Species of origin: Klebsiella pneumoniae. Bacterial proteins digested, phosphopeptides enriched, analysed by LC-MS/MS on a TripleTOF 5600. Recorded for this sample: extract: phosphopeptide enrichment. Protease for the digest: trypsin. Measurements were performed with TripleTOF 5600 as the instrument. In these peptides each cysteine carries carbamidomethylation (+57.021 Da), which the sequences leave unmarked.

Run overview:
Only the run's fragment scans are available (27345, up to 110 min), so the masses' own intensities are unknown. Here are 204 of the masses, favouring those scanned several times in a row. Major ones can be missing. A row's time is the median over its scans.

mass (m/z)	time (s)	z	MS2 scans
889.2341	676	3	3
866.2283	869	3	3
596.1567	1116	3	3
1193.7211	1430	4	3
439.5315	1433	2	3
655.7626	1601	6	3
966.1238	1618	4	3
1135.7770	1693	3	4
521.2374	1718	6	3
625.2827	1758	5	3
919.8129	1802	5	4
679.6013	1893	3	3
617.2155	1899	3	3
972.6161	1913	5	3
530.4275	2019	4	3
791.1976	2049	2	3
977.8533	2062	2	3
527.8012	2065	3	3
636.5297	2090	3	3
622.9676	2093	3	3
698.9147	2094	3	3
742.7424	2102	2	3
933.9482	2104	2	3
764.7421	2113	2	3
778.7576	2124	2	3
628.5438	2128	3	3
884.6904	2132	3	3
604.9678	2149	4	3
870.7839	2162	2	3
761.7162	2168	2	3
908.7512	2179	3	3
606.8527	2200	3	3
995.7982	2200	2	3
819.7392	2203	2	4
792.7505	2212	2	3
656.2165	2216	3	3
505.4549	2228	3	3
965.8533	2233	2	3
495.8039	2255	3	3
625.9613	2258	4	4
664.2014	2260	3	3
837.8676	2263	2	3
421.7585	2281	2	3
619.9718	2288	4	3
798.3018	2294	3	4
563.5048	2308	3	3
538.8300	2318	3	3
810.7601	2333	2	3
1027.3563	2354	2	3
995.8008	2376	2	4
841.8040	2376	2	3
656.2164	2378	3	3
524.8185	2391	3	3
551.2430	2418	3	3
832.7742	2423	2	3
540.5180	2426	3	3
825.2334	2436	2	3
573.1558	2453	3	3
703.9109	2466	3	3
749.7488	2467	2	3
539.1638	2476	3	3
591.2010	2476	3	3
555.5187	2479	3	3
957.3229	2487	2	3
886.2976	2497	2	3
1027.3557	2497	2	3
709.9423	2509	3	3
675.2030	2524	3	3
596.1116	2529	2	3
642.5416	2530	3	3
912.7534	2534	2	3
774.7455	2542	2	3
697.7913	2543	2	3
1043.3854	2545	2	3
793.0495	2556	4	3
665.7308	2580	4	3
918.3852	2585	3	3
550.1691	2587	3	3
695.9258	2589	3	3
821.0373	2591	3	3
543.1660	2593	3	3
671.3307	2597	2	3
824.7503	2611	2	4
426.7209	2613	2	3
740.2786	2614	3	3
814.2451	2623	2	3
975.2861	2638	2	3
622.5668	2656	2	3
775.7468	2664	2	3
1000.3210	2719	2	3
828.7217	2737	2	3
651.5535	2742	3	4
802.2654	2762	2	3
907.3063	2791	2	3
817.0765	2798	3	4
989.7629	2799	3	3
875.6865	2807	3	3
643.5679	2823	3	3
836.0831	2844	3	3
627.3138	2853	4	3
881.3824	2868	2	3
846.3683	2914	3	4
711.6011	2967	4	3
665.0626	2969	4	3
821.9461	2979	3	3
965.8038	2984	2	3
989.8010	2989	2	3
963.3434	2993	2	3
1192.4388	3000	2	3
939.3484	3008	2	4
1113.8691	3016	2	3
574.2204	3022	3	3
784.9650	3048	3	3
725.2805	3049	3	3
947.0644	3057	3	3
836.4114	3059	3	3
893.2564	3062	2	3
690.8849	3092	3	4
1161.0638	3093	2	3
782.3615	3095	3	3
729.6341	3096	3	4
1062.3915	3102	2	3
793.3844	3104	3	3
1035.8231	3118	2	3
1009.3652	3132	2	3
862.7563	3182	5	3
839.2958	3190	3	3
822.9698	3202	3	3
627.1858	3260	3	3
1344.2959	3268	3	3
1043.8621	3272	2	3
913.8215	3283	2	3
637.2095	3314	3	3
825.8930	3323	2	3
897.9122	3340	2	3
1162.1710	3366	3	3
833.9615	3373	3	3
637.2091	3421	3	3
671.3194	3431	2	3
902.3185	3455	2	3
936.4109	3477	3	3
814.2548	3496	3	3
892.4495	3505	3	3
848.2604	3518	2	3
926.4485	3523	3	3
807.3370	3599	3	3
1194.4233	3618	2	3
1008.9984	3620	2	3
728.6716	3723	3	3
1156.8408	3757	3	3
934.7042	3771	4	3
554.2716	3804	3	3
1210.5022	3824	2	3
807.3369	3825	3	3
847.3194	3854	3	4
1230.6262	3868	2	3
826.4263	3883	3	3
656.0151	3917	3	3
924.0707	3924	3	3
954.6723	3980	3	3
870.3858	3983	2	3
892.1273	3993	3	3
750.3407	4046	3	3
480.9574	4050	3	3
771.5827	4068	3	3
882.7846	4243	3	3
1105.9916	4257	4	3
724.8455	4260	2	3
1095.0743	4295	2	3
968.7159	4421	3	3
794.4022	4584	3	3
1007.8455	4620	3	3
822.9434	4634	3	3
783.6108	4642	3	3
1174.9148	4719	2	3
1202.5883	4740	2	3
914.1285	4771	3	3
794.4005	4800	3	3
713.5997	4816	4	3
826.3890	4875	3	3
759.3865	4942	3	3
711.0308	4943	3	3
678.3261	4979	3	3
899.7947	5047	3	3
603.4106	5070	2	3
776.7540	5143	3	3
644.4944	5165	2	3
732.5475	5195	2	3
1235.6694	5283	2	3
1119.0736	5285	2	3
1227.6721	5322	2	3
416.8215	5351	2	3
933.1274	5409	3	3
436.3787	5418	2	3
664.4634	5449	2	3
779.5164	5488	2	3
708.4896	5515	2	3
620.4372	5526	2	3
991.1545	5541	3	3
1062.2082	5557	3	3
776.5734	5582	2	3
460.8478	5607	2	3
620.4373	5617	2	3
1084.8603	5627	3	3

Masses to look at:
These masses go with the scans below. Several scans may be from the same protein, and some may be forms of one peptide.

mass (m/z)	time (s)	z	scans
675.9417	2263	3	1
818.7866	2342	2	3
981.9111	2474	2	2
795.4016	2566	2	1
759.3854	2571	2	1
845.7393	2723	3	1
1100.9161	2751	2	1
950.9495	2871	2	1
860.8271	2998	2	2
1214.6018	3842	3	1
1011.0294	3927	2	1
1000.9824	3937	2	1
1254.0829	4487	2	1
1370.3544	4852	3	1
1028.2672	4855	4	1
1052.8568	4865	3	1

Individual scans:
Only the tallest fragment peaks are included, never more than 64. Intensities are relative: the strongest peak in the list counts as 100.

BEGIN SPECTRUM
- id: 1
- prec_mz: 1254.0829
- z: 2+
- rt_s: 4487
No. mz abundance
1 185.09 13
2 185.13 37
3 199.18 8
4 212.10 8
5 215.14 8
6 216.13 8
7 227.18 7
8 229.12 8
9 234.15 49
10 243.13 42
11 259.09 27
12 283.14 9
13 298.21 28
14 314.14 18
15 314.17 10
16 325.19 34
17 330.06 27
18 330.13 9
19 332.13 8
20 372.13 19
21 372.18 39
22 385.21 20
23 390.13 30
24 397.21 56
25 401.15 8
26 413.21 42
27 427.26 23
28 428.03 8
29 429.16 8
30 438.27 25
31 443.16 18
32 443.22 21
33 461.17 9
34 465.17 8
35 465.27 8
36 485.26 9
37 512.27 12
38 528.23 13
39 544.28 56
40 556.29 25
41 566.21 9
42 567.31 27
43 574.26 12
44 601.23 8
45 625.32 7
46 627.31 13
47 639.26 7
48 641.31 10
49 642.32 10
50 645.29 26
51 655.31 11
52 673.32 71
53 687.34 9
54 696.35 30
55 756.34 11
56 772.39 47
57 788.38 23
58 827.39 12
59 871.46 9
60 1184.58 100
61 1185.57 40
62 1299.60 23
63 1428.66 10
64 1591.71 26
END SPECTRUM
What each peak is:
234.15: y2 +SK
397.21: y3 +Y
544.28: y4 +F
673.32: y5 +E
772.39: y6 +V
871.46: y7 +V
1184.58: y10 +PSE
1299.60: y11 +D
1428.66: y12 +E
1591.71: y13 +Y
185.13: b2 +AL
298.21: b3 +I
427.26: b4 +E
556.29: b5 +E
687.34: b6 +M
216.13: y2-H2O
655.31: y5-H2O
641.31: y11-H2O^2
827.39: b8-H2O
185.09: int PS
199.18: int LI-CO
215.14: int IE-CO
227.18: int LI
229.12: int EV
243.13: int IE
259.09: int EE
314.14: int PSE
332.13: int EMA
372.13: int EEM-H2O
372.18: int IEE
390.13: int EEM
413.21: int PSEV
429.16: int EDPS
461.17: int EEMA
485.26: int LIEE
512.27: int PSEVV
Top candidate: ALIEEMASAYEDPSEVVEFYSK
Match probability: 99%

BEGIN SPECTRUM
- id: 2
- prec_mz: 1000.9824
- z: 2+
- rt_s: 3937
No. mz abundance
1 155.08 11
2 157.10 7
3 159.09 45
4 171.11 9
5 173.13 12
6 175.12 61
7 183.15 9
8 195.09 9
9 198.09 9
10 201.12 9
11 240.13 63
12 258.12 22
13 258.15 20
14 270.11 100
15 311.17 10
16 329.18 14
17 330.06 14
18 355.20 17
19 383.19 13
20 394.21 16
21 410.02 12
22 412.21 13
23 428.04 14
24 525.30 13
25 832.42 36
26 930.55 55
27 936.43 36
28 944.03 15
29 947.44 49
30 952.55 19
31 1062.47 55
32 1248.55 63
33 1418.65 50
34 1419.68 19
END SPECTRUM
What each peak is:
175.12: y1 +R
832.42: y7
947.44: y8 +D
1062.47: y9 +D
1248.55: y10 +W
1418.65: y12 +GL
201.12: b2 +IS
355.20: b4 +PG
173.13: a2
155.08: int PG
171.11: int LG
270.11: int PGD
383.19: int PGDL
159.09: immonium W
Top candidate: ISPGDLGLWDDETENALR
Match probability: 90%

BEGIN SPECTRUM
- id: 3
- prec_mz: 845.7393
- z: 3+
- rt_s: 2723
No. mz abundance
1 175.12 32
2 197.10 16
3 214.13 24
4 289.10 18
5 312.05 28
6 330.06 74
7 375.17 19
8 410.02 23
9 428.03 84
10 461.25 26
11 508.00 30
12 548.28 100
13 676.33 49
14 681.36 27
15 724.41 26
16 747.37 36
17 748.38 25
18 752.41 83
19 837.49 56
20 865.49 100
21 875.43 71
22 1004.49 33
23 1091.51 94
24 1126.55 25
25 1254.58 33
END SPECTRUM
What each peak is:
175.12: y1 +R
461.25: y4 +GTQ
548.28: y5 +S
676.33: y6 +Q
747.37: y7 +A
875.43: y8 +Q
1004.49: y9 +E
1091.51: y10 +S
1254.58: y11 +Y
214.13: b2 +GR
681.36: b6
752.41: b7 +A
865.49: b8 +L
197.10: b2-NH3
724.41: a7
837.49: a8
289.10: int CQ
Top candidate: GRPELQALCQQYSEQAQSGTQR
Match probability: 99%

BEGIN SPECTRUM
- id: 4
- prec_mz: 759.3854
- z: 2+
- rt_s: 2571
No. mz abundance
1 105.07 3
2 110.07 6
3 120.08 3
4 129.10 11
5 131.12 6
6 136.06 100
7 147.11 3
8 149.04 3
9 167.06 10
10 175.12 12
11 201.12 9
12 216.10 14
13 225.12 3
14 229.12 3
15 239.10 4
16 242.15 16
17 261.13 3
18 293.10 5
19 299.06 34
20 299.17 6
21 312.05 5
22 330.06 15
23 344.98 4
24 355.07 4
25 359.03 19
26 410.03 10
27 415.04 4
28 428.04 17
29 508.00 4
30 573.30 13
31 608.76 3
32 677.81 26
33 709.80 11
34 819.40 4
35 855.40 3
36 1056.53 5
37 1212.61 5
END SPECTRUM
What each peak is:
175.12: y1 +R
573.30: y5
819.40: y7 +M(+15.99)V
242.15: b2 +LQ
299.17: b3 +G
1056.53: y10-CH4SO
225.12: b2-NH3
Top candidate: LQGVDSVM(+15.99)VPTAER
Match probability: 90%

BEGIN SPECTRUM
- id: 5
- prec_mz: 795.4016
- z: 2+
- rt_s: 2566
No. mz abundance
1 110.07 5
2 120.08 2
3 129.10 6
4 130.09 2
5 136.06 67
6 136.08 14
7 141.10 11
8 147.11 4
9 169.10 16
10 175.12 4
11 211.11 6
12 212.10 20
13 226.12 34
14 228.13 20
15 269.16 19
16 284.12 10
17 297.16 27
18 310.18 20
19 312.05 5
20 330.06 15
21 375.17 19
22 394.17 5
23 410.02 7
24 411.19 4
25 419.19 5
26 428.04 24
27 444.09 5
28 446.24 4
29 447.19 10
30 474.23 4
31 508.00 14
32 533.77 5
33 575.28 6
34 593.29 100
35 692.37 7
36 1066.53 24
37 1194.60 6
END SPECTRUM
What each peak is:
147.11: y1 +K
310.18: y2 +Y
593.29: y5 +PGE
692.37: y6 +V
1066.53: y9 +PNY
533.77: y9^2
228.13: b2 +IN
129.10: y1-H2O
130.09: y1-NH3
575.28: y5-H2O
211.11: b2-NH3
226.12: int PAG
284.12: int PGE
297.16: int PAGA
375.17: int PNY
447.19: int PGEY
474.23: int PNYV
136.08: immonium Y
Top candidate: INPAGAPNYVPGEYK
Match probability: 99%

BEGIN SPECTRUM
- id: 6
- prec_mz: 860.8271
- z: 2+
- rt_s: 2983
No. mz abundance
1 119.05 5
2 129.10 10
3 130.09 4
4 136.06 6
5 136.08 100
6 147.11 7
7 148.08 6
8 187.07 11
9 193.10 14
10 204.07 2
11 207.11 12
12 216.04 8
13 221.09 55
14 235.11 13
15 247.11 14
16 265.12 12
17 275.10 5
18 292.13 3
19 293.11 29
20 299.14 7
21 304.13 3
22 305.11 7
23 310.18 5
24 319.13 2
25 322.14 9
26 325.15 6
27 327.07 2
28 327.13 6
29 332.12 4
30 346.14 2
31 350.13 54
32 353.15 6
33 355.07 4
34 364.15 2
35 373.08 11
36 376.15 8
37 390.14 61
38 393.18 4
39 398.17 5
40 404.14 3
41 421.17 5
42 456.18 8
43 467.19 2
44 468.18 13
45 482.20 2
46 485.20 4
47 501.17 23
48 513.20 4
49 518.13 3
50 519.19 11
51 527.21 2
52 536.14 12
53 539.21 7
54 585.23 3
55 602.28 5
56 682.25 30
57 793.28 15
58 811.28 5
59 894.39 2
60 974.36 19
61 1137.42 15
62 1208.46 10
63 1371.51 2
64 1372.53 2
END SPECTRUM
What each peak is:
147.11: y1 +K
390.14: y2 +Y(+79.97)
519.19: y3 +E
682.25: y4 +Y
811.28: y5 +E
974.36: y6 +Y
1137.42: y7 +Y
1208.46: y8 +A
221.09: b2 +YG
350.13: b3 +E
513.20: b4 +Y
129.10: y1-H2O
130.09: y1-NH3
501.17: y3-H2O
793.28: y5-H2O
332.12: b3-H2O
193.10: a2
322.14: a3
485.20: a4
187.07: int GE
207.11: int YA-CO
235.11: int YA
265.12: int EY-CO
275.10: int EY-H2O
293.11: int EY
299.14: int YY-CO
327.13: int YY
346.14: int EYA-H2O
355.07: int EY(+79.97)-H2O
364.15: int EYA
373.08: int EY(+79.97)
398.17: int YAY
421.17: int GEYA
456.18: int YYE
518.13: int YEY(+79.97)-H2O
527.21: int EYAY
536.14: int YEY(+79.97)
136.08: immonium Y
216.04: immonium Y(ph)
Top candidate: YGEYAYYEYEY(+79.97)K
Match probability: 98%

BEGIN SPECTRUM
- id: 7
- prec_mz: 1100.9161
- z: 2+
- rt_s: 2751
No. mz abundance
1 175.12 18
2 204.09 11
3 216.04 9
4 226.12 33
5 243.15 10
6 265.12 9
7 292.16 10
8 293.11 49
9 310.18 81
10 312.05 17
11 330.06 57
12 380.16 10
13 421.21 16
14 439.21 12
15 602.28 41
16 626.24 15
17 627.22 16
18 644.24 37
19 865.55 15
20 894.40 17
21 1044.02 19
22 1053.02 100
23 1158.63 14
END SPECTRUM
What each peak is:
310.18: y2 +YK
439.21: y3 +E
602.28: y4 +Y
894.40: y6 +YE
644.24: b5
421.21: y3-H2O
626.24: b5-H2O
627.22: b5-NH3
216.04: immonium Y(ph)
Top candidate: ASNKY(+79.97)GEY(+79.97)AYYEYEYK
Match probability: 45%
Other possibilities: ASNKY(+79.97)GEYAY(+79.97)YEYEYK, 20%; AS(+79.97)NKYGEY(+79.97)AYYEYEYK, 10%; AS(+79.97)NKY(+79.97)GEYAYYEYEYK, 5%
The site of the modification is ambiguous.

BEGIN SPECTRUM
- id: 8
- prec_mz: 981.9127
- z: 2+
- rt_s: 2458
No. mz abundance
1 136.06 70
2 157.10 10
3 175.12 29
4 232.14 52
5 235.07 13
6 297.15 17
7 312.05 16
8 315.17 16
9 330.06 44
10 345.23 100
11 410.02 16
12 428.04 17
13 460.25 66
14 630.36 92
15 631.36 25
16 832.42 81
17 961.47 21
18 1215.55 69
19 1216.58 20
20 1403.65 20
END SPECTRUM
What each peak is:
175.12: y1 +R
232.14: y2 +G
345.23: y3 +L
460.25: y4 +D
630.36: y6 +GI
832.42: y8 +SD
961.47: y9 +E
315.17: b3 +LNS
1215.55: y12-H3PO4
1403.65: y14-H3PO4
297.15: b3-H2O
235.07: int SM(+15.99)
Top candidate: LNSM(+15.99)STGS(+79.97)QESDGIDLGR
Match probability: 95%

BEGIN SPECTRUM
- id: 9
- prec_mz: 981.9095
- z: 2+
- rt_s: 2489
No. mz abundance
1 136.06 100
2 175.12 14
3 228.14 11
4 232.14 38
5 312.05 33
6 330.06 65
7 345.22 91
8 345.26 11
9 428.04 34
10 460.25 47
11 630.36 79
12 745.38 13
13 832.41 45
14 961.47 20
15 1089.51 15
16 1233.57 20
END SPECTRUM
Same precursor as scan 8. A modification may sit on another residue here, which would move the fragments between the two sites. The peaks in common include that scan's y1, y2, y3, y4, y6, y8 and y9.
What each peak is:
175.12: y1 +R
232.14: y2 +G
345.22: y3 +L
460.25: y4 +D
630.36: y6 +GI
745.38: y7 +D
832.41: y8 +S
961.47: y9 +E
1089.51: y10 +Q
1233.57: y12 +GS
228.14: b2 +LN
Top candidate: LNSM(+15.99)S(+79.97)TGSQESDGIDLGR
Match probability: 50%
Other possibilities: LNSM(+15.99)ST(+79.97)GSQESDGIDLGR, 25%; LNS(+79.97)M(+15.99)STGSQESDGIDLGR, 20%
The site of the modification is ambiguous.

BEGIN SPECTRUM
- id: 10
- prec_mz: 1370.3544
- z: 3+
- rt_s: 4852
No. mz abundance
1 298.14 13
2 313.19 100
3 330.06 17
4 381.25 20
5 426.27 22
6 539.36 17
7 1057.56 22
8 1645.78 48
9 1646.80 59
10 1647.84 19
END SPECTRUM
What each peak is:
1057.56: y9
313.19: b3 +LAQ
426.27: b4 +L
539.36: b5 +L
Top candidate: LAQLLPESYYQQAATEITLEQAPAYAADFLSNNIHGR as its M+2 isotope
Match probability: 35%
Other possibilities: LAQLLPESYYQQAATEITLEQAPAYAADFLSNN(+0.98)IHGR as its M+1 isotope, 10%; LAQLLPESYYQQAATEITLEQAPAYAADFLSN(+0.98)NIHGR as its M+1 isotope, 10%
The extra dalton could be deamidation or an isotope peak.

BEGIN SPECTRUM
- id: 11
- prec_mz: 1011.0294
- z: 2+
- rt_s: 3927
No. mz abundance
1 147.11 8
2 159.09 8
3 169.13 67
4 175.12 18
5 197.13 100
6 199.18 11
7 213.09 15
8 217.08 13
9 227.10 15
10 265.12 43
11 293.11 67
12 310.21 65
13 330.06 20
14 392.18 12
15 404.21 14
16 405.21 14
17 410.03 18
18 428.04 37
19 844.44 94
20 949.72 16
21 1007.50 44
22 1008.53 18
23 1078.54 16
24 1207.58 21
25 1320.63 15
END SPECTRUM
What each peak is:
147.11: y1 +K
404.21: y4 +AGE
844.44: y8
1007.50: y9 +Y
1078.54: y10 +A
1207.58: y11 +E
293.11: b2 +YE
392.18: b3 +V
265.12: a2
169.13: int VP-CO
197.13: int VP
227.10: int PE
310.21: int PVI
Top candidate: YEVPVIIEAYPETLAGEK
Match probability: 90%

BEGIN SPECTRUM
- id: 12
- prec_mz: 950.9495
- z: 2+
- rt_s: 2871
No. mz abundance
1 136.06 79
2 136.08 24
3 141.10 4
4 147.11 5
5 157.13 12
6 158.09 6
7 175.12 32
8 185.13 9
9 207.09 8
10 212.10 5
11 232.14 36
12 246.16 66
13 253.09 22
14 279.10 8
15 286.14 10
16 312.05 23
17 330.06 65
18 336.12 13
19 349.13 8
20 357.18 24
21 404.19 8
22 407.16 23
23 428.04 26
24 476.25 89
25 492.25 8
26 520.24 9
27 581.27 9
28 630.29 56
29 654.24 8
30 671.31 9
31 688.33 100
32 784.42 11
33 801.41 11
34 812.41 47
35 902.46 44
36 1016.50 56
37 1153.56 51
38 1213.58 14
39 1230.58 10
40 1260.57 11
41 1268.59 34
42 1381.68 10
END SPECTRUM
What each peak is:
175.12: y1 +R
246.16: y2 +A
476.25: y4 +TE
688.33: y6 +PD
801.41: y7 +L
902.46: y8 +T
1016.50: y9 +N
1153.56: y10 +H
1268.59: y11 +D
1381.68: y12 +I
185.13: b2 +AI
357.18: b4 +GD
520.24: b5 +Y
1213.58: b11
158.09: y1-NH3
157.13: a2
253.09: int DH
279.10: int DY
286.14: int IGD
336.12: int GDY
136.08: immonium Y
Top candidate: AIGDYIDHNTLPDTEAR
Match probability: 90%

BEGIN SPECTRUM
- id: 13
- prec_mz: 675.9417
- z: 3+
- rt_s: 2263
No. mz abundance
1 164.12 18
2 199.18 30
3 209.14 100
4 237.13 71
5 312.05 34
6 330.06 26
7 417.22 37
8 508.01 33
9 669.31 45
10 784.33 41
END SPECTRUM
What each peak is:
417.22: y3 +NQR
669.31: y5 +HD
784.33: y6 +D
237.13: b2 +HV
209.14: a2
Top candidate: HVDTVCIS(+79.97)SYDHDNQR
Match probability: 45%
Other possibilities: HVDT(+79.97)VCISSYDHDNQR, 25%; HVDTVCISS(+79.97)YDHDNQR, 15%
The site of the modification is ambiguous.

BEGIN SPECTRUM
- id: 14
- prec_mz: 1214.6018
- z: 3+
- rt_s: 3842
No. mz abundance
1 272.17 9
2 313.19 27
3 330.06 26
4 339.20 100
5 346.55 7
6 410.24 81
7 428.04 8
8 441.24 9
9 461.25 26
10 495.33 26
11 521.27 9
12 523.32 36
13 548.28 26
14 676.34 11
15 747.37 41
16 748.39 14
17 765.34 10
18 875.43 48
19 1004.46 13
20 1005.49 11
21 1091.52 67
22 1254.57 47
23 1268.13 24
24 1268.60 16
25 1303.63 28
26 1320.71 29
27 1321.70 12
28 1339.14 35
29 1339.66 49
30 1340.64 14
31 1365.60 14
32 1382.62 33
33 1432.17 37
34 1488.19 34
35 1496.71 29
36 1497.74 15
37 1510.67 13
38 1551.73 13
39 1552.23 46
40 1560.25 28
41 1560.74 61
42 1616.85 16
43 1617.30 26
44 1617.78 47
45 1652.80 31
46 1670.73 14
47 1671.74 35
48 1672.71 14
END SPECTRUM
Relative to scan 3, this peptide measures about 1106.59 Da heavier. Recurring here: scan 3's y4, y5, y6, y7, y8, y10 and y11. Shifted by that mass: scan 3's b2 to 1320.71 (b12 here).
What each peak is:
461.25: y4
548.28: y5 +S
676.34: y6 +Q
747.37: y7 +A
875.43: y8 +Q
1004.46: y9 +E
1091.52: y10 +S
1254.57: y11 +Y
1382.62: y12 +Q
1510.67: y13 +Q
1670.73: y14 +C
1268.13: y22^2
1303.63: y23^2 +A
1339.14: y24^2 +A
1432.17: y25^2 +W
1560.25: y27^2 +QQ
339.20: b3 +PLQ
410.24: b4 +A
523.32: b5 +L
1320.71: b12
1365.60: y12-NH3
1551.73: y27-NH3^2
495.33: a5
313.19: int LQA
441.24: int QALQ
1552.23: y27-NH3^2 iso1
Top candidate: PLQALQQWAAGRPELQALCQQYSEQAQSGTQR
Match probability: 99%

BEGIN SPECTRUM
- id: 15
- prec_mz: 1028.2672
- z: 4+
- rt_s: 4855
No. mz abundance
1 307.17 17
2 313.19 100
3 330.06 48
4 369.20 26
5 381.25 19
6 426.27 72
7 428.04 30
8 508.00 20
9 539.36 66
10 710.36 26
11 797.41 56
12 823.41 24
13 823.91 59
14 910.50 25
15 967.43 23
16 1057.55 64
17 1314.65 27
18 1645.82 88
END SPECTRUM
What each peak is:
369.20: y3 +HGR
710.36: y6 +NNI
797.41: y7 +S
910.50: y8 +L
1057.55: y9 +F
1314.65: y12 +AAD
1645.82: y15 +PAY
823.41: y15^2
313.19: b3 +LAQ
426.27: b4 +L
539.36: b5 +L
823.91: y15^2 iso1
Top candidate: LAQLLPESYYQQAATEITLEQAPAYAADFLSNNIHGR as its M+3 isotope
Match probability: 65%
Other possibilities: LAQLLPESYYQ(+0.98)QAATEITLEQAPAYAADFLSNNIHGR as its M+2 isotope, 10%; LAQLLPESYYQQ(+0.98)AATEITLEQAPAYAADFLSNNIHGR as its M+2 isotope, 10%; LAQLLPESYYQQAATEITLEQ(+0.98)APAYAADFLSNNIHGR as its M+2 isotope, 5%
The extra dalton could be deamidation or an isotope peak.

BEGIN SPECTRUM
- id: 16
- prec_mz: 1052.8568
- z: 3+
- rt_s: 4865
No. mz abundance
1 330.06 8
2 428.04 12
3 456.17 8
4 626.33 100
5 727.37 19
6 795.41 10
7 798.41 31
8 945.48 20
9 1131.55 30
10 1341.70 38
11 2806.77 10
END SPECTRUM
What each peak is:
626.33: y5
727.37: y6 +T
798.41: y7 +A
945.48: y8 +F
1131.55: y9 +W
1341.70: y11 +PI
456.17: b5-H2O
Top candidate: EASDAEVQQALTSAINNAPIWFATPPQER as its M+2 isotope
Match probability: 55%

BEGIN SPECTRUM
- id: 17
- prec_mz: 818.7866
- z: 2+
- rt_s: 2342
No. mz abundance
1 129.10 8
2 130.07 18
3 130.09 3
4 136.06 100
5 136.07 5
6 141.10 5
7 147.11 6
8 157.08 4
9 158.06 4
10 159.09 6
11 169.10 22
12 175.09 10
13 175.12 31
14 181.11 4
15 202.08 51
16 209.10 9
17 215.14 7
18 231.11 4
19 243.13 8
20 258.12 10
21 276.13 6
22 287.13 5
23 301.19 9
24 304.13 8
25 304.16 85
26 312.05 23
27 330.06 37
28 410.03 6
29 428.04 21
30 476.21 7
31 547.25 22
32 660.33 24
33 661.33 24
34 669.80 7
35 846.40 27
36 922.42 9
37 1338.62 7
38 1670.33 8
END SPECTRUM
What each peak is: none made
Top candidate: no peptide assigned

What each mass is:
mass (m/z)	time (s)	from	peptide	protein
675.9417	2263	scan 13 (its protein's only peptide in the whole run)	HVDTVCIS(+79.97)SYDHDNQR (site uncertain)	gpt (rests on one peptide)
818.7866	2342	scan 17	unknown	-
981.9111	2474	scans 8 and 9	LNSM(+15.99)STGS(+79.97)QESDGIDLGR	Polysaccharide biosynthesis tyrosine autokinase (A0AAW9UUP7)
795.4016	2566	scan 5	INPAGAPNYVPGEYK	tig
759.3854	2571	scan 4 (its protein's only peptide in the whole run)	LQGVDSVM(+15.99)VPTAER	yhdH (rests on one peptide)
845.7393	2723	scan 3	GRPELQALCQQYSEQAQSGTQR	L-glutamate gamma-semialdehyde dehydrogenase (A0A377WFV7)
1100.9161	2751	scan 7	ASNKY(+79.97)GEY(+79.97)AYYEYEYK (only a guess)	Polysaccharide biosynthesis tyrosine autokinase (A0AAW9UUP7), if the peptide is right
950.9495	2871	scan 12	AIGDYIDHNTLPDTEAR	amn
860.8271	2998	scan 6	YGEYAYYEYEY(+79.97)K	Polysaccharide biosynthesis tyrosine autokinase (A0AAW9UUP7)
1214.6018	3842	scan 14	PLQALQQWAAGRPELQALCQQYSEQAQSGTQR	L-glutamate gamma-semialdehyde dehydrogenase (A0A377WFV7)
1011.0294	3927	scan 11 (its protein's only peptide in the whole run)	YEVPVIIEAYPETLAGEK	PTS system N,N'-diacetylchitobiose-specific EIIB component (A0A927E0G4) (rests on one peptide)
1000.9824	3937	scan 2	ISPGDLGLWDDETENALR	FMN oxidoreductase (A0A4P0Y8E7)
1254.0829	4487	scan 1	ALIEEMASAYEDPSEVVEFYSK	tig
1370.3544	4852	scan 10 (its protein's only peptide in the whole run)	LAQLLPESYYQQAATEITLEQAPAYAADFLSNNIHGR as its M+2 isotope (only a guess)	yhdH, if the peptide is right (rests on one peptide)
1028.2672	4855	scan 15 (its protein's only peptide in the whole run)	LAQLLPESYYQQAATEITLEQAPAYAADFLSNNIHGR as its M+3 isotope (uncertain)	yhdH (rests on one peptide)
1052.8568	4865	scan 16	EASDAEVQQALTSAINNAPIWFATPPQER as its M+2 isotope (uncertain)	L-glutamate gamma-semialdehyde dehydrogenase (A0A377WFV7), if the peptide is right

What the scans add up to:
- Scans 1 and 5: 2 peptides of Trigger factor (tig, A6T5H9). These scans cover residues 84-98 and 369-390 of its 432 residues.
- Scans 3 and 14: 2 peptides of L-glutamate gamma-semialdehyde dehydrogenase (putA_1, A0A377WFV7). These scans cover residues 741-772 of its 919 residues. Scan 16 may belong here too.
- Scans 4 and 15: 2 peptides of Quinone oxidoreductase (yhdH, A0A377V5U5). These scans cover residues 496-509 and 516-552 of its 559 residues. Scan 10 may belong here too.
- Scans 6, 8 and 9: 2 peptides of Polysaccharide biosynthesis tyrosine autokinase (FME62_08625, A0AAW9UUP7). These scans cover residues 5-22 and 703-714 of its 717 residues. Scan 7 may belong here too.